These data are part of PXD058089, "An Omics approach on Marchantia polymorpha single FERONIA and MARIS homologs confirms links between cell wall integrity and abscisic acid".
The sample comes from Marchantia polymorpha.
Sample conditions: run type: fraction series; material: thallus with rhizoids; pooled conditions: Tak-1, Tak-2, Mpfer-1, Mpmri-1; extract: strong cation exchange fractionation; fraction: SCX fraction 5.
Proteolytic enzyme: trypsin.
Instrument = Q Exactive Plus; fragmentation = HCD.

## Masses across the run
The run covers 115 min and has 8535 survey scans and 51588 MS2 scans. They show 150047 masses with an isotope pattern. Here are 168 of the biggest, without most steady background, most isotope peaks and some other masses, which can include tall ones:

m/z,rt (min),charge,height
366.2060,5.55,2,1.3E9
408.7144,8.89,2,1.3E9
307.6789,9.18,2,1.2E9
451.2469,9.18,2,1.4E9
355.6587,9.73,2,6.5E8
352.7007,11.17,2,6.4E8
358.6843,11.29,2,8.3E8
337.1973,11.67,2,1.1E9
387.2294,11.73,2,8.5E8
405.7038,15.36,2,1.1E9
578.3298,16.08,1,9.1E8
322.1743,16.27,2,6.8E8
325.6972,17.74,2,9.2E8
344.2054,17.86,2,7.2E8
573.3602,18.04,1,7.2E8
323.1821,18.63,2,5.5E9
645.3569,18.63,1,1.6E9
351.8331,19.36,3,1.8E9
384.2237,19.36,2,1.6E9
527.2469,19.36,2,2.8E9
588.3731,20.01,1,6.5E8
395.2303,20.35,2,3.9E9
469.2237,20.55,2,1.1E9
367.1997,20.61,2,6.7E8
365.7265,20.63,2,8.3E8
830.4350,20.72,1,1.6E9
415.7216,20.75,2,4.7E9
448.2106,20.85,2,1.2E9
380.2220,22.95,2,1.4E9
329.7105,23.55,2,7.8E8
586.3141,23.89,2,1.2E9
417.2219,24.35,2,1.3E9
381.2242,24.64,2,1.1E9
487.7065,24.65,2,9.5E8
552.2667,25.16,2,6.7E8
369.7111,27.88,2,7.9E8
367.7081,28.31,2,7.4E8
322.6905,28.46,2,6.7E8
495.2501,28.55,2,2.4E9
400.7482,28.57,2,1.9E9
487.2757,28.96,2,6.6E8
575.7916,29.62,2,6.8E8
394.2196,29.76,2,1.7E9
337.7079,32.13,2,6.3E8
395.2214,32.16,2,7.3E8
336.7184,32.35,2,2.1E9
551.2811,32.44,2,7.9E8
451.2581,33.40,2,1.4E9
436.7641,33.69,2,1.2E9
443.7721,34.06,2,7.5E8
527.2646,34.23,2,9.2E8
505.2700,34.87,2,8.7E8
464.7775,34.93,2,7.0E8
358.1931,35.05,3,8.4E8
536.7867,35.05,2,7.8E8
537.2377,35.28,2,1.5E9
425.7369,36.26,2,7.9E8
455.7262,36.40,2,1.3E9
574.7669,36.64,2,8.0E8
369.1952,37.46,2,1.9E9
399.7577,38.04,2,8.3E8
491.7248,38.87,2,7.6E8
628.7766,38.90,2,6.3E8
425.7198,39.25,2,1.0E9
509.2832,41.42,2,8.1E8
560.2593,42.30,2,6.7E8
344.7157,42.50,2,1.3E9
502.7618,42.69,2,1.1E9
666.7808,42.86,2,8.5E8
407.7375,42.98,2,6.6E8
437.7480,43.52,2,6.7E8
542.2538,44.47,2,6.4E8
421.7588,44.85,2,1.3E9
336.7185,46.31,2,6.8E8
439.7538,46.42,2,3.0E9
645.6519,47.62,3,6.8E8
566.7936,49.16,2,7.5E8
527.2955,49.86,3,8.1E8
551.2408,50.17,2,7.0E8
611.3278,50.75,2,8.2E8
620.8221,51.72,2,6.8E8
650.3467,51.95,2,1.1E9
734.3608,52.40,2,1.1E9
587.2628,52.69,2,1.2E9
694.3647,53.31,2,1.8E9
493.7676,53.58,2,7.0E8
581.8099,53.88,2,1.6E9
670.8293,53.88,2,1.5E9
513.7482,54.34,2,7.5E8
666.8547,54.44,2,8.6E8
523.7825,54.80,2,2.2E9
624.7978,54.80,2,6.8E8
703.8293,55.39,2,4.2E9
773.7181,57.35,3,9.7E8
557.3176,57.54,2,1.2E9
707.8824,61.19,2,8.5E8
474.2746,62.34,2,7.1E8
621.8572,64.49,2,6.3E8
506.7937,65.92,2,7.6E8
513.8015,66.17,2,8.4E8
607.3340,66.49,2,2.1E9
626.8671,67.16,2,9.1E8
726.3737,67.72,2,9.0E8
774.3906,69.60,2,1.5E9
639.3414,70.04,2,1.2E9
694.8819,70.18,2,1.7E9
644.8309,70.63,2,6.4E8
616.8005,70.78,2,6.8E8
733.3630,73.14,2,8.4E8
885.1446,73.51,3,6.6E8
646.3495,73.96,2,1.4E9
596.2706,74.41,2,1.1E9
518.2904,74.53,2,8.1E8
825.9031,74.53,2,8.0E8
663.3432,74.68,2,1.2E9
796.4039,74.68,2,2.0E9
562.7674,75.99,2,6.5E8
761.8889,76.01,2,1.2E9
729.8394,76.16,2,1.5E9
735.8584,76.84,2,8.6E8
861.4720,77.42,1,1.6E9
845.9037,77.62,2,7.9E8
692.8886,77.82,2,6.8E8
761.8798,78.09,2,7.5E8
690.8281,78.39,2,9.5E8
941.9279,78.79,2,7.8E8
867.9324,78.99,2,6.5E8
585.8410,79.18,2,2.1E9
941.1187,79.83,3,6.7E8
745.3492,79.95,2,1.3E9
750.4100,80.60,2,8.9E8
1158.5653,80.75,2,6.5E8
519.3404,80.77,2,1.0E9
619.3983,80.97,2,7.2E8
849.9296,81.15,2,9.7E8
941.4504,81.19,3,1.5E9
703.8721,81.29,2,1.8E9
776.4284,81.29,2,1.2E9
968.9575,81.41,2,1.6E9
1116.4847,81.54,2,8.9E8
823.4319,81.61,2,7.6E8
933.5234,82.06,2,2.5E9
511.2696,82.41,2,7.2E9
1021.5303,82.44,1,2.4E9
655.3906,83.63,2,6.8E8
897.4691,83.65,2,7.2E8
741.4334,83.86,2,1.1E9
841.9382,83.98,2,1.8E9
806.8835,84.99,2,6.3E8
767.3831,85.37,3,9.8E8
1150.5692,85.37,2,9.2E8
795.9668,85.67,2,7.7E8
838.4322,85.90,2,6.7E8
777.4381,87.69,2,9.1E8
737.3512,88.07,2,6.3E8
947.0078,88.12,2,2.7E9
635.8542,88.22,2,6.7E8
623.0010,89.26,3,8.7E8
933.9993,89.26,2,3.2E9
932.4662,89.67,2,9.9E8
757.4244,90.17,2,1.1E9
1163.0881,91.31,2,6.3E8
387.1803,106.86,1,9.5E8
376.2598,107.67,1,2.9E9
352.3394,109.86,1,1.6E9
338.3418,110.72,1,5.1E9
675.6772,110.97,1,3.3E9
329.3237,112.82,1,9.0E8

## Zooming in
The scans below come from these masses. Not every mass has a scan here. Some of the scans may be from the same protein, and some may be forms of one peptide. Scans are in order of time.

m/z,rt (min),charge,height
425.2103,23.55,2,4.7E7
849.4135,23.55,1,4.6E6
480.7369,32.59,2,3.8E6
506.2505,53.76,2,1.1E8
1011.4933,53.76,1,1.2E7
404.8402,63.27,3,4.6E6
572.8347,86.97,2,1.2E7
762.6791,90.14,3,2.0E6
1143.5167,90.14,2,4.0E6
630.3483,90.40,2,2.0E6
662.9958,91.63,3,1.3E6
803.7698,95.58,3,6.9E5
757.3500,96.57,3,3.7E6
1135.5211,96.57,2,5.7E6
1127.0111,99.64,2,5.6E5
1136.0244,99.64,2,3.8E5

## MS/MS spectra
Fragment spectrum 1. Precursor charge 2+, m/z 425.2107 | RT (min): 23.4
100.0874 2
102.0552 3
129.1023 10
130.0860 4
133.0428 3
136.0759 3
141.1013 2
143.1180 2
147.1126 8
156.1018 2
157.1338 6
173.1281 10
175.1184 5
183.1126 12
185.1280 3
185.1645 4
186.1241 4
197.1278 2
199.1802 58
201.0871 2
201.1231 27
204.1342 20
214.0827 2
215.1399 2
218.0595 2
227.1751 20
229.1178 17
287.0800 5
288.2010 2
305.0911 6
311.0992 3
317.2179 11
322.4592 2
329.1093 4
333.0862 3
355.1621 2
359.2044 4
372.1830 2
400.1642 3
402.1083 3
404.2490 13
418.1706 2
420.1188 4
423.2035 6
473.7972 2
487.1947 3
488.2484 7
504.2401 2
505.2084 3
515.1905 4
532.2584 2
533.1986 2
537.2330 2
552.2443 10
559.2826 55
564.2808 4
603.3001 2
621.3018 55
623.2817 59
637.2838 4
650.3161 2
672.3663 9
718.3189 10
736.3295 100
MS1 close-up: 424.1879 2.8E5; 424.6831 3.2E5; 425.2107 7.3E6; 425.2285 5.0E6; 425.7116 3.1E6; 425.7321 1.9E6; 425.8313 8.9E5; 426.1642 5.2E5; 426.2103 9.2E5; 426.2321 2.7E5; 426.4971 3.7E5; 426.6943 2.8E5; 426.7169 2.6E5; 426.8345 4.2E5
Marked peaks: 147.1126 = y1, 204.1342 = y2, 317.2179 = y3, 404.2490 = y4, 564.2808 = y5, 621.3018 = y6, 736.3295 = y7, 229.1178 = b2, 533.1986 = b5, 129.1023 = y1-H2O, 130.0860 = y1-NH3, 186.1241 = y2-H2O, 718.3189 = y7-H2O, 515.1905 = b5-H2O, 201.1231 = a2, 505.2084 = a5, 218.0595 = int. GC[+57.0215], 287.0800 = int. GC[+57.0215]S-H2O, 305.0911 = int. GC[+57.0215]S, 333.0862 = int. DGC[+57.0215], 420.1188 = int. DGC[+57.0215]S, 133.0428 = imm(C(cam))
Match: IDGC[+57.0215]SLGK (confidence 99%)

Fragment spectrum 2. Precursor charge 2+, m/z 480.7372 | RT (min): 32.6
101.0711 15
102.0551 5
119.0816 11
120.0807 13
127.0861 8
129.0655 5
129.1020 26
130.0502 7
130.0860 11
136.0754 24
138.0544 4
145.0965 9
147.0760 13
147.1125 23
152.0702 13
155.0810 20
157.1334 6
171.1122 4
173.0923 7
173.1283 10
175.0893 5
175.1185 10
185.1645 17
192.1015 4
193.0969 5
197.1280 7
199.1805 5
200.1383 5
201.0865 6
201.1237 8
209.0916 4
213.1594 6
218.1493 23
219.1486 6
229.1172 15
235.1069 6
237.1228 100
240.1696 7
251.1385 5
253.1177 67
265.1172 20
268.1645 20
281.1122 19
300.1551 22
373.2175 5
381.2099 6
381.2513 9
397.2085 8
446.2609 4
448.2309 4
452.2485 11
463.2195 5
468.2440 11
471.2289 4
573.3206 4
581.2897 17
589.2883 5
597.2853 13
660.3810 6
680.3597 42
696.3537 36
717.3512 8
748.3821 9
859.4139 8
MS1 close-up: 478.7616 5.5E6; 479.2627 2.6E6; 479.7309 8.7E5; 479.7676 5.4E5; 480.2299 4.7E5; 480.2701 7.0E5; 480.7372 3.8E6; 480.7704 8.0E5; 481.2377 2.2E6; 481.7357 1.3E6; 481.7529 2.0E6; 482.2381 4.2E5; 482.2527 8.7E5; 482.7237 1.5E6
Marked peaks: none
Match: no peptide assigned

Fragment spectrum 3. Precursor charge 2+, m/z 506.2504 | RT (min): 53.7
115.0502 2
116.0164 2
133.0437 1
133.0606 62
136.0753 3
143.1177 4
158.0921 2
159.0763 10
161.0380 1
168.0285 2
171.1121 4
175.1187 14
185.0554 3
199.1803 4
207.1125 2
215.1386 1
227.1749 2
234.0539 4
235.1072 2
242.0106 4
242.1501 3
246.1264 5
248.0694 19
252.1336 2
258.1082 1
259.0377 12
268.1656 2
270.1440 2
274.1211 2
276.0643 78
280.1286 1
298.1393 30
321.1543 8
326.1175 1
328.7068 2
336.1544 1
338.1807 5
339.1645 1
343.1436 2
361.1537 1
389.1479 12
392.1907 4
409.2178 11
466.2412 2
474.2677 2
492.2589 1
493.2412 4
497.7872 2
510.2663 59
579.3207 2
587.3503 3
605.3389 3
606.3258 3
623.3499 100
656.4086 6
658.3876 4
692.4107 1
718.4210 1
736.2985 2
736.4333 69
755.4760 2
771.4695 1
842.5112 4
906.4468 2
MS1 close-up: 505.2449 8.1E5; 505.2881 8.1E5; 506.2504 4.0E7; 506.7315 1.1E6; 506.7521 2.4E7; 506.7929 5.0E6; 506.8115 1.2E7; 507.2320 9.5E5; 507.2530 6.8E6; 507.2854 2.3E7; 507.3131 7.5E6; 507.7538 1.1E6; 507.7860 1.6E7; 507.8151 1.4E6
Marked peaks: 175.1187 = y1, 338.1807 = y2, 409.2178 = y3, 510.2663 = y4, 623.3499 = y5, 736.4333 = y6, 276.0643 = b2, 389.1479 = b3, 158.0921 = y1-NH3, 321.1543 = y2-NH3, 392.1907 = y3-NH3, 492.2589 = y4-H2O, 493.2412 = y4-NH3, 605.3389 = y5-H2O, 606.3258 = y5-NH3, 718.4210 = y6-H2O, 248.0694 = a2, 361.1537 = a3, 199.1803 = int. II-CO, 207.1125 = int. AY-CO, 215.1386 = int. IT, 227.1749 = int. II, 235.1072 = int. AY, 246.1264 = int. C[+57.0215]I-CO, 274.1211 = int. C[+57.0215]I, 336.1544 = int. TAY, 133.0437 = imm(C(cam)), 136.0753 = imm(Y)
Match: DC[+57.0215]IITAYR (confidence 99%)
Further peaks fit a co-eluting peptide: AVALALGAAGAK, charge 2, m/z 506.81; its peaks: 171.1121 = b2, 242.1501 = b3, 474.2677 = y6, 587.3503 = y7, 658.3876 = y8, 771.4695 = y9, 842.5112 = y10

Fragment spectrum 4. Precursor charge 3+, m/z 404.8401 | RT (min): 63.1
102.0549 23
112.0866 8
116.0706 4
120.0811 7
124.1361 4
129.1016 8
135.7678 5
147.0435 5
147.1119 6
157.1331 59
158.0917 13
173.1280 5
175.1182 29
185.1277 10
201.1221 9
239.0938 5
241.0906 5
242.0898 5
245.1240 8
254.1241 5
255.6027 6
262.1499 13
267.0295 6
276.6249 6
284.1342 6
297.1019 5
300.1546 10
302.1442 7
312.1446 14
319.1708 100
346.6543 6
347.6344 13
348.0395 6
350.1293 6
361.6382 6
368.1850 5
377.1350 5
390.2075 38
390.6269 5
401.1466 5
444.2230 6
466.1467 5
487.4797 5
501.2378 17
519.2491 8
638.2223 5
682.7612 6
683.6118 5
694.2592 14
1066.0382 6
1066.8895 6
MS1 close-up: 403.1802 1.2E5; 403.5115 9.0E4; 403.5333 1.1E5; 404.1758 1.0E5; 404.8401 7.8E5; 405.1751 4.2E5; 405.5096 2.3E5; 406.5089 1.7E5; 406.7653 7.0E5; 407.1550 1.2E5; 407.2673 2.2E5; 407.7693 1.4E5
Marked peaks: none
Match: unidentified

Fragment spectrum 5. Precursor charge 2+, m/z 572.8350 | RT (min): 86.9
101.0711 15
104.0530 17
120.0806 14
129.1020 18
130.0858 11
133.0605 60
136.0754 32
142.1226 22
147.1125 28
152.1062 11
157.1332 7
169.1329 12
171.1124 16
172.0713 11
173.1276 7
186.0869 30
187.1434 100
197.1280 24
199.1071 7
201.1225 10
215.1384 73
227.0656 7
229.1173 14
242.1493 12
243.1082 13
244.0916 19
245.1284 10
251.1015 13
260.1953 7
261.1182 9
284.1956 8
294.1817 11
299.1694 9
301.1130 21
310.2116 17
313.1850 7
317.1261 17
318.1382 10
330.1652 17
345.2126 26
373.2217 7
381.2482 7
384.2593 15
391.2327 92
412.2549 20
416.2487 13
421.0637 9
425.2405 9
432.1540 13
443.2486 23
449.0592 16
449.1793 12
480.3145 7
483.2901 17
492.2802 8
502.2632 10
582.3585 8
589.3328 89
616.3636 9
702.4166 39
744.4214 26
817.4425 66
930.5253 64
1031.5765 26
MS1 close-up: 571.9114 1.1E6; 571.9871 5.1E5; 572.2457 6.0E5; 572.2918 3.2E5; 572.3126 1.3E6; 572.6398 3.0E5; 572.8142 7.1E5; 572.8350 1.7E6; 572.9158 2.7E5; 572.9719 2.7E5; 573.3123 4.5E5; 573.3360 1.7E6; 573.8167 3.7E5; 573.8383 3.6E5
Marked peaks: 147.1125 = y1, 294.1817 = y2, 391.2327 = y3, 492.2802 = y4, 589.3328 = y5, 702.4166 = y6, 817.4425 = y7, 930.5253 = y8, 1031.5765 = y9, 215.1384 = b2, 443.2486 = b4, 129.1020 = y1-H2O, 130.0858 = y1-NH3, 373.2217 = y3-H2O, 197.1280 = b2-H2O, 310.2116 = b3-H2O, 425.2405 = b4-H2O, 187.1434 = a2, 171.1124 = int. PT-CO, 199.1071 = int. PT, 201.1225 = int. ID-CO, 229.1173 = int. ID, 245.1284 = int. PF, 330.1652 = int. TID, 120.0806 = imm(F)
Match: LTIDIPTPFK (confidence 99%)

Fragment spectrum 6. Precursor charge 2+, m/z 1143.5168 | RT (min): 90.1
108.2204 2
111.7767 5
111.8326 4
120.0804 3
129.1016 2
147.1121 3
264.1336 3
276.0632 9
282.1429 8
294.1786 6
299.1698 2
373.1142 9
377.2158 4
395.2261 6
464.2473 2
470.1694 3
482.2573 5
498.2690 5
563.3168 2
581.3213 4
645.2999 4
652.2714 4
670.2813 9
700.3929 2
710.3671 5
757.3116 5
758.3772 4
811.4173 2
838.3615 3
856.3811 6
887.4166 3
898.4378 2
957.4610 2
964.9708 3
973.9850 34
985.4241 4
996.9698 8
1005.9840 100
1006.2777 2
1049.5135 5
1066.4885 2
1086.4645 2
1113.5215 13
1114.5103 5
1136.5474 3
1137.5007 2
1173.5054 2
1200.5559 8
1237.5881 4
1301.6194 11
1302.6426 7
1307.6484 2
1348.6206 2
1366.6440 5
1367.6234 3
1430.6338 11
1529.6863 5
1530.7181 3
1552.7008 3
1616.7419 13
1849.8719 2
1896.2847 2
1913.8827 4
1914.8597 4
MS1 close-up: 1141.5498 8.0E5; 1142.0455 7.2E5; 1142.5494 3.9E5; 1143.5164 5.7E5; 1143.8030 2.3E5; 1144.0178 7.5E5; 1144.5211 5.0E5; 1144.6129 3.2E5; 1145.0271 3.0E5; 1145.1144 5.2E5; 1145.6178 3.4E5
Marked peaks: 147.1121 = y1, 294.1786 = y2, 498.2690 = y4, 645.2999 = y5, 758.3772 = y6, 887.4166 = y7, 1113.5215 = y9, 1200.5559 = y10, 1301.6194 = y11, 1430.6338 = y12, 1529.6863 = y13, 1616.7419 = y14, 1913.8827 = y17, 957.4610 = y17 2+, 1005.9840 = y18 2+, 276.0632 = b2, 373.1142 = b3, 470.1694 = b4, 670.2813 = b6, 757.3116 = b7, 856.3811 = b8, 985.4241 = b9, 1086.4645 = b10, 1173.5054 = b11, 129.1016 = y1-H2O, 1136.5474 = y10-CH4SO, 1366.6440 = y12-CH4SO, 973.9850 = y18-CH4SO 2+, 996.9698 = y18-H2O 2+, 652.2714 = b6-H2O, 838.3615 = b8-H2O, 264.1336 = int. PPS-H2O, 282.1429 = int. PPS, 395.2261 = int. PPSL, 482.2573 = int. PPSLS, 581.3213 = int. PPSLSV, 120.0804 = imm(F)
Match: C[+57.0215]DPPSLSVETSPEELM[+15.9949]GFFK (confidence 99%)

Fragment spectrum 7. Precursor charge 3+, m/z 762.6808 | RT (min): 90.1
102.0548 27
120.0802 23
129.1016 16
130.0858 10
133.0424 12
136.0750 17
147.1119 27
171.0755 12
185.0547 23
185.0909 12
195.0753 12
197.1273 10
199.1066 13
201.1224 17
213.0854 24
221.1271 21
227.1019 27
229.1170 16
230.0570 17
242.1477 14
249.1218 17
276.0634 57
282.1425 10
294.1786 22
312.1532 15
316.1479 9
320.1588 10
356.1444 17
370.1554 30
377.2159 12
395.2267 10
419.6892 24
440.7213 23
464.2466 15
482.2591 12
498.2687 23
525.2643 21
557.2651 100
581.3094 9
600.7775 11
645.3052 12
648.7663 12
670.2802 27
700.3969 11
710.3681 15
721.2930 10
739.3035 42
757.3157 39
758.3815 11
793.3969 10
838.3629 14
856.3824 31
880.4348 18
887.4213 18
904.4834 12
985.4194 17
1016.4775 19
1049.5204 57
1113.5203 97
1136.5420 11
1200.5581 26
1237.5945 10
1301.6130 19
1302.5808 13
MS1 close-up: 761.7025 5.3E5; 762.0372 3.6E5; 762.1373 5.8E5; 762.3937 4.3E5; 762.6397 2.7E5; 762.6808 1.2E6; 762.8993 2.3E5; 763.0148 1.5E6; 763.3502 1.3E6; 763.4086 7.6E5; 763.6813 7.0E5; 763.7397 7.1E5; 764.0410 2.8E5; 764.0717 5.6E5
The same neutral mass as scan 6, in a different charge state and at about the same time. Shared peaks include scan 6's y2, y4, y5, y6, y7, y9, y10 and y11.
Marked peaks: 147.1119 = y1, 294.1786 = y2, 221.1271 = y3 2+, 498.2687 = y4, 645.3052 = y5, 758.3815 = y6, 887.4213 = y7, 1016.4775 = y8, 1113.5203 = y9, 557.2651 = y9 2+, 1200.5581 = y10, 600.7775 = y10 2+, 1301.6130 = y11, 276.0634 = b2, 670.2802 = b6, 757.3157 = b7, 856.3824 = b8, 985.4194 = b9, 129.1016 = y1-H2O, 130.0858 = y1-NH3, 1049.5204 = y9-CH4SO, 525.2643 = y9-CH4SO 2+, 739.3035 = b7-H2O, 838.3629 = b8-H2O, 133.0424 = a1, 185.0909 = int. PS, 199.1066 = int. PE-CO, 201.1224 = int. SL, 213.0854 = int. DP, 227.1019 = int. PE, 229.1170 = int. VE, 282.1425 = int. PPS, 316.1479 = int. SVE, 356.1444 = int. PEE, 395.2267 = int. PPSL, 482.2591 = int. PPSLS, 102.0548 = imm(E), 120.0802 = imm(F)
Match: C[+57.0215]DPPSLSVETSPEELM[+15.9949]GFFK (confidence 99%)

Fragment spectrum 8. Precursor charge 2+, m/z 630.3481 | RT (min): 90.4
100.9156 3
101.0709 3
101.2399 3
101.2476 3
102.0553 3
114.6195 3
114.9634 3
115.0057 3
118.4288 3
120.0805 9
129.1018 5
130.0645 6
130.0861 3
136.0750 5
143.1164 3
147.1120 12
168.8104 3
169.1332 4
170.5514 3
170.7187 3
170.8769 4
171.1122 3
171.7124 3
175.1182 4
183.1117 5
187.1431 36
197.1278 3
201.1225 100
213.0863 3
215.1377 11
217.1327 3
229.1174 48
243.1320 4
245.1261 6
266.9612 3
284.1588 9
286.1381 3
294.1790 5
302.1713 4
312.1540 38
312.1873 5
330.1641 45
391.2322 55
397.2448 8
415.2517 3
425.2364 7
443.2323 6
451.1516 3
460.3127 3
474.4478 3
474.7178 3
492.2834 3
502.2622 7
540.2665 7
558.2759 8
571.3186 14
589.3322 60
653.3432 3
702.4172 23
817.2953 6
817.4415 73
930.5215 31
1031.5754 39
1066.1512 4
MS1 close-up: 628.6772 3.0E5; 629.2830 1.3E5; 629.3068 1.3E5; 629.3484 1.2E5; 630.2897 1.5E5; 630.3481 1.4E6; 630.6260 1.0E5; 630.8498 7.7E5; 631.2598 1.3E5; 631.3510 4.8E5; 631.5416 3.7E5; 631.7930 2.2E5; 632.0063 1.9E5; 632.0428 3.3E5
Compared with scan 5, this peptide measures about 115.03 Da heavier. The peaks in common include that scan's y2, y3, y4, y5, y6, y7, y8 and y9. Moved by the same mass: scan 5's b2 to 330.1641 (b3 here), b4 to 558.2759 (b5 here).
Marked peaks: 147.1120 = y1, 294.1790 = y2, 391.2322 = y3, 492.2834 = y4, 589.3322 = y5, 702.4172 = y6, 817.4415 = y7, 930.5215 = y8, 1031.5754 = y9, 229.1174 = b2, 330.1641 = b3, 558.2759 = b5, 129.1018 = y1-H2O, 130.0861 = y1-NH3, 571.3186 = y5-H2O, 312.1540 = b3-H2O, 425.2364 = b4-H2O, 540.2665 = b5-H2O, 653.3432 = b6-H2O, 201.1225 = a2, 302.1713 = a3, 187.1431 = int. LT-CO, 197.1278 = int. LT-H2O, 215.1377 = int. LT, 217.1327 = int. PF-CO, 245.1261 = int. PF, 120.0805 = imm(F)
Match: DLTIDIPTPFK (confidence 99%)

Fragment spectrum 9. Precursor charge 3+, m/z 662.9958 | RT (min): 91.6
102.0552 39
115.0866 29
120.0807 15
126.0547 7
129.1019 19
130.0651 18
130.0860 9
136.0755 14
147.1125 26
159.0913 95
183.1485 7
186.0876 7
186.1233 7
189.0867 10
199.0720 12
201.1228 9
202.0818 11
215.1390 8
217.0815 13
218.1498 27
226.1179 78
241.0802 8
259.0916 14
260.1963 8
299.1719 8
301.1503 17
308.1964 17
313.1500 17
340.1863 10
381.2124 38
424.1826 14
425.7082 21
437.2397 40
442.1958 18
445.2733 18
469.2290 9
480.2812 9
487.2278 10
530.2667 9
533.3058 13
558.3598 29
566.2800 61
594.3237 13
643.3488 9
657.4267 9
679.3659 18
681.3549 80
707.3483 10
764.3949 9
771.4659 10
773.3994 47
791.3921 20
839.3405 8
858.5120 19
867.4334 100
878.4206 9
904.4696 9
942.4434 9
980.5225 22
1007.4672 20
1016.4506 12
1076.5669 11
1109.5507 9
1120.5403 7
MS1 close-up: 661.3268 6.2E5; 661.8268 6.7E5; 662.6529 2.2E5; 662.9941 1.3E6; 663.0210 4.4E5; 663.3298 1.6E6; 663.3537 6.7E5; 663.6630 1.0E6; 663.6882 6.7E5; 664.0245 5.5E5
Marked peaks: 147.1125 = y1, 218.1498 = y2, 381.2124 = y3, 480.2812 = y4, 594.3237 = y5, 681.3549 = y6, 867.4334 = y7, 980.5225 = y8, 1109.5507 = y9, 773.3994 = y13 2+, 217.0815 = b2, 442.1958 = b4, 878.4206 = b8, 1007.4672 = b9, 1120.5403 = b10, 129.1019 = y1-H2O, 130.0860 = y1-NH3, 201.1228 = y2-NH3, 425.7082 = y7-NH3 2+, 764.3949 = y13-H2O 2+, 199.0720 = b2-H2O, 424.1826 = b4-H2O, 102.0552 = a1, 189.0867 = a2, 202.0818 = int. SN, 226.1179 = int. PQ, 241.0802 = int. EE-H2O, 259.0916 = int. EE, 301.1503 = int. SNV, 308.1964 = int. PPL, 313.1500 = int. SPQ, 340.1863 = int. PLE, 437.2397 = int. PPLE, 469.2290 = int. PLEE, 487.2278 = int. WSNV, 533.3058 = int. PQPPL, 566.2800 = int. PPLEE, 679.3659 = int. PPLEEL, 136.0755 = imm(Y), 159.0913 = imm(W)
Match: ESPQPPLEELWSNVYAK (confidence 99%)

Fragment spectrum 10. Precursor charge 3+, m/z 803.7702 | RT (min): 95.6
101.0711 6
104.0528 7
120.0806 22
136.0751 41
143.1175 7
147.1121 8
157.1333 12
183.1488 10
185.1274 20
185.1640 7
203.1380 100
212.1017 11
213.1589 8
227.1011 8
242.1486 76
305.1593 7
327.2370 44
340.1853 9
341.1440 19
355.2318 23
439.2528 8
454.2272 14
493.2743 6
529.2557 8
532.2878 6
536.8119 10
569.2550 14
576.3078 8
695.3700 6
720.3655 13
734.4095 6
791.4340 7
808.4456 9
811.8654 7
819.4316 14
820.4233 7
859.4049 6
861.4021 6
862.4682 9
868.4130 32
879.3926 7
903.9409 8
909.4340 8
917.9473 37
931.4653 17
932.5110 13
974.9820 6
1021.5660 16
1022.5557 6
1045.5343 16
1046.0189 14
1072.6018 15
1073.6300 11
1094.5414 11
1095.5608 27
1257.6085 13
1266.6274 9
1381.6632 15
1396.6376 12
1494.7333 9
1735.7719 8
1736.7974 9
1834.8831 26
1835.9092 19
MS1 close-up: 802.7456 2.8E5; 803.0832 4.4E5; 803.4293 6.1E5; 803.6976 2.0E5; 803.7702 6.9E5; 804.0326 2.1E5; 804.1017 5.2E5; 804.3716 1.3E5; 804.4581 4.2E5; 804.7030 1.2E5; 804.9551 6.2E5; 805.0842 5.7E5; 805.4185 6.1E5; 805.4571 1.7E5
Marked peaks: 147.1121 = y1, 493.2743 = y4, 734.4095 = y7, 862.4682 = y9, 1072.6018 = y11, 536.8119 = y11 2+, 879.3926 = b10, 861.4021 = b10-H2O, 101.0711 = a2, 120.0806 = imm(F)
Match: AGGFFGGN[+0.9840]GIVGAQTPLGAGLAFAQK picked at isotope +2 (confidence 50%)

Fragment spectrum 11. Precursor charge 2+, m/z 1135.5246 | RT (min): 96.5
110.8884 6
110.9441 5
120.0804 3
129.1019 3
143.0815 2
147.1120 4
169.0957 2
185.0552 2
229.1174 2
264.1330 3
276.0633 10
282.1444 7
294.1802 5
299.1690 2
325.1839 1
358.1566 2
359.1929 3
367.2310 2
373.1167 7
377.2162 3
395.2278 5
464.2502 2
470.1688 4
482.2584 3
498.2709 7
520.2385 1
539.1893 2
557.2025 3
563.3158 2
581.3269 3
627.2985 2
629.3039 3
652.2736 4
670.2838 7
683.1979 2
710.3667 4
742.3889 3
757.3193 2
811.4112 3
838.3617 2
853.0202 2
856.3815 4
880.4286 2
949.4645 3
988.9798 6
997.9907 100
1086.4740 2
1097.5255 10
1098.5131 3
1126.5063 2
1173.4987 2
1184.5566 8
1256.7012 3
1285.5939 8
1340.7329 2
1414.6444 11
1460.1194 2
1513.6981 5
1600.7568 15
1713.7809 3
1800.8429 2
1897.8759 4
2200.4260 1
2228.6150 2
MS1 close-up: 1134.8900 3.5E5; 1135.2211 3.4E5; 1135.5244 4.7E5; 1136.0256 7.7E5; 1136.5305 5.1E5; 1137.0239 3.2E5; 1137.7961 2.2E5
Relative to scan 6, this peptide measures about 15.98 Da lighter. The peaks in common include that scan's b6, b7, b8, b10, b11, y1, y2 and y4. Shifted by that mass: that scan's y5 to 629.3039, y6 to 742.3889, y9 to 1097.5255, y10 to 1184.5566, y12 to 1414.6444.
Marked peaks: 147.1120 = y1, 294.1802 = y2, 498.2709 = y4, 629.3039 = y5, 742.3889 = y6, 1097.5255 = y9, 1184.5566 = y10, 1285.5939 = y11, 1414.6444 = y12, 1513.6981 = y13, 1600.7568 = y14, 1800.8429 = y16, 949.4645 = y17 2+, 997.9907 = y18 2+, 276.0633 = b2, 373.1167 = b3, 470.1688 = b4, 557.2025 = b5, 670.2838 = b6, 757.3193 = b7, 856.3815 = b8, 1086.4740 = b10, 1173.4987 = b11, 129.1019 = y1-H2O, 988.9798 = y18-H2O 2+, 539.1893 = b5-H2O, 652.2736 = b6-H2O, 838.3617 = b8-H2O, 1126.5063 = precursor-H2O 2+, 229.1174 = int. VE, 264.1330 = int. PPS-H2O, 282.1444 = int. PPS, 395.2278 = int. PPSL, 482.2584 = int. PPSLS, 581.3269 = int. PPSLSV, 120.0804 = imm(F)
Match: C[+57.0215]DPPSLSVETSPEELMGFFK (confidence 99%)

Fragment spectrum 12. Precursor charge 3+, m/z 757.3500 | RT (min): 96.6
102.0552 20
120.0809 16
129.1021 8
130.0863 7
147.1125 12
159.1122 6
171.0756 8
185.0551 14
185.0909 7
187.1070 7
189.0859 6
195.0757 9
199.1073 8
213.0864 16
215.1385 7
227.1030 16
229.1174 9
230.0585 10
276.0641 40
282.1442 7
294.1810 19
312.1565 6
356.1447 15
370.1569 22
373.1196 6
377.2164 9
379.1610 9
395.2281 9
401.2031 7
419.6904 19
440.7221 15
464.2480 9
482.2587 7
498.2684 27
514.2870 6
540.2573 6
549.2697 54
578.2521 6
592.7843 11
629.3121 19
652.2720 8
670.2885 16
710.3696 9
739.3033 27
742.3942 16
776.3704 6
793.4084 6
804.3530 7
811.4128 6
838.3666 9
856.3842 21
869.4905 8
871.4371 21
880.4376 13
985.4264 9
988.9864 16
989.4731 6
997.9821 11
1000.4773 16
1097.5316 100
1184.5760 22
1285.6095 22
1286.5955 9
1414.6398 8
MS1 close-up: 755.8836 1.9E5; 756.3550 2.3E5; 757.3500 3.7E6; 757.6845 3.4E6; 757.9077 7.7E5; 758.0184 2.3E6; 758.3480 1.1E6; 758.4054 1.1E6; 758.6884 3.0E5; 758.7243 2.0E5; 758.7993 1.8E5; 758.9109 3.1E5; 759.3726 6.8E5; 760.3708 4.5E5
Same neutral mass as scan 11, at another charge and at about the same time. Shared peaks include scan 11's y1, y2, y4, y5, y6, y9, y11 and y18 2+.
Marked peaks: 147.1125 = y1, 294.1810 = y2, 498.2684 = y4, 629.3121 = y5, 742.3942 = y6, 871.4371 = y7, 1000.4773 = y8, 1097.5316 = y9, 549.2697 = y9 2+, 592.7843 = y10 2+, 1285.6095 = y11, 997.9821 = y18 2+, 276.0641 = b2, 373.1196 = b3, 670.2885 = b6, 856.3842 = b8, 985.4264 = b9, 129.1021 = y1-H2O, 130.0863 = y1-NH3, 988.9864 = y18-H2O 2+, 989.4731 = y18-NH3 2+, 652.2720 = b6-H2O, 739.3033 = b7-H2O, 838.3666 = b8-H2O, 159.1122 = int. SV-CO, 171.0756 = int. TS-H2O, 185.0909 = int. PS, 187.1070 = int. SV, 189.0859 = int. TS, 199.1073 = int. PE-CO, 213.0864 = int. DP, 227.1030 = int. PE, 229.1174 = int. VE, 282.1442 = int. PPS, 356.1447 = int. PEE, 395.2281 = int. PPSL, 482.2587 = int. PPSLS, 102.0552 = imm(E), 120.0809 = imm(F)
Match: C[+57.0215]DPPSLSVETSPEELMGFFK (confidence 99%)

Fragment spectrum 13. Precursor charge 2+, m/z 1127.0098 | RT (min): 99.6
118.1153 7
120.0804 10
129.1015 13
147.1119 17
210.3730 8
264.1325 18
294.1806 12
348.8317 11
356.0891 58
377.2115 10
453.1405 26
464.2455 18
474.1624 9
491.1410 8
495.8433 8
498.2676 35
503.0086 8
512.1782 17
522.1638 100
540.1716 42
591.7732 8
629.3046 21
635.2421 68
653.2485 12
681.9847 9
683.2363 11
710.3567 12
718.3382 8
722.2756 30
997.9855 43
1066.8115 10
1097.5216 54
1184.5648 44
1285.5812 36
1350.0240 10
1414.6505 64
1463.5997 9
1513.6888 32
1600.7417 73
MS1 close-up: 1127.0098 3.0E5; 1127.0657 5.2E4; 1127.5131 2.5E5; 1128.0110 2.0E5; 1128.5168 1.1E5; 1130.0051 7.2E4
Against scan 12, this peptide measures about 17.02 Da lighter. Shared peaks include scan 12's y1, y2, y4, y5, y9 and y18 2+. Moved by the same mass: that scan's b3 to 356.0891.
Marked peaks: 147.1119 = y1, 294.1806 = y2, 498.2676 = y4, 629.3046 = y5, 1097.5216 = y9, 1184.5648 = y10, 1414.6505 = y12, 1600.7417 = y14, 997.9855 = y18 2+, 356.0891 = b3, 453.1405 = b4, 540.1716 = b5, 653.2485 = b6, 129.1015 = y1-H2O, 522.1638 = b5-H2O, 635.2421 = b6-H2O, 722.2756 = b7-H2O, 512.1782 = a5, 120.0804 = imm(F)
Match: C[+39.9949]DPPSLSVETSPEELMGFFK (confidence 75%)

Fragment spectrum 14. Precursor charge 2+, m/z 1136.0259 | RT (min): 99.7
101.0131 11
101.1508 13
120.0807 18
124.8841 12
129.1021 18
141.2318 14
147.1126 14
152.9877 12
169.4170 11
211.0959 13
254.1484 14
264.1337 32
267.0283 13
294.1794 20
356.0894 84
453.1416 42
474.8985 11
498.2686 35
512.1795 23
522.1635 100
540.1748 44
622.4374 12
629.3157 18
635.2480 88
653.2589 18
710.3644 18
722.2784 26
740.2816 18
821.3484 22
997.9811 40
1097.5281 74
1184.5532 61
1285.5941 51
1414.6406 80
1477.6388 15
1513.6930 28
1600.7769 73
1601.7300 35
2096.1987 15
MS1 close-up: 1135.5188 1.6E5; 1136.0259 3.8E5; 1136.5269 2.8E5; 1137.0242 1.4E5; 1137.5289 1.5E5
Marked peaks: 147.1126 = y1, 294.1794 = y2, 498.2686 = y4, 629.3157 = y5, 1097.5281 = y9, 1184.5532 = y10, 1285.5941 = y11, 1414.6406 = y12, 1513.6930 = y13, 1600.7769 = y14, 997.9811 = y18 2+, 129.1021 = y1-H2O, 120.0807 = imm(F)
Match: C[+57.0215]DPPSLSVETSPEELMGFFK picked at isotope +1 (confidence 99%)

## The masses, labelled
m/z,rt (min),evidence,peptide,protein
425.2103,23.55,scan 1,IDGC[+57.0215]SLGK,Pyruvate dehydrogenase E1 component subunit alpha (A0A176VEE8)
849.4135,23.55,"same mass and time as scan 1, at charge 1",IDGC[+57.0215]SLGK,Pyruvate dehydrogenase E1 component subunit alpha (A0A176VEE8)
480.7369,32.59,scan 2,not assigned,-
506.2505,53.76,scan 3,DC[+57.0215]IITAYR,Pyruvate dehydrogenase E1 component subunit alpha (A0A176VEE8)
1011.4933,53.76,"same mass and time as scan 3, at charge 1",DC[+57.0215]IITAYR,Pyruvate dehydrogenase E1 component subunit alpha (A0A176VEE8)
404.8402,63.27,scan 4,not assigned,-
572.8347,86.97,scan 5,LTIDIPTPFK,Pyruvate dehydrogenase E1 component subunit alpha (A0A176VEE8)
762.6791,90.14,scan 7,C[+57.0215]DPPSLSVETSPEELM[+15.9949]GFFK,Pyruvate dehydrogenase E1 component subunit alpha (A0A176VEE8)
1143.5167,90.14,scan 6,C[+57.0215]DPPSLSVETSPEELM[+15.9949]GFFK,Pyruvate dehydrogenase E1 component subunit alpha (A0A176VEE8)
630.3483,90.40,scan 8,DLTIDIPTPFK,Pyruvate dehydrogenase E1 component subunit alpha (A0A176VEE8)
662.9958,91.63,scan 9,ESPQPPLEELWSNVYAK,Pyruvate dehydrogenase E1 component subunit alpha (A0A176VEE8)
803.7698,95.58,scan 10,AGGFFGGN[+0.9840]GIVGAQTPLGAGLAFAQK picked at isotope +2 (only a guess),"Pyruvate dehydrogenase E1 component subunit alpha (A0A176VEE8), if the peptide is right"
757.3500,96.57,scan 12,C[+57.0215]DPPSLSVETSPEELMGFFK,Pyruvate dehydrogenase E1 component subunit alpha (A0A176VEE8)
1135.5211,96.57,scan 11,C[+57.0215]DPPSLSVETSPEELMGFFK,Pyruvate dehydrogenase E1 component subunit alpha (A0A176VEE8)
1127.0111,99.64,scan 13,C[+39.9949]DPPSLSVETSPEELMGFFK (uncertain),"Pyruvate dehydrogenase E1 component subunit alpha (A0A176VEE8), if the peptide is right"
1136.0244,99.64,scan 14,C[+57.0215]DPPSLSVETSPEELMGFFK picked at isotope +1,Pyruvate dehydrogenase E1 component subunit alpha (A0A176VEE8)

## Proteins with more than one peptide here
- Scans 1, 3, 5, 6, 7, 8, 9, 11, 12 and 14: 6 peptides of Pyruvate dehydrogenase E1 component subunit alpha (AXG93_2556s1140, A0A176VEE8). These scans cover residues 43-53, 57-76, 122-129, 152-159 and 366-382 of its 428 residues. Scans 10 and 13 may belong here too.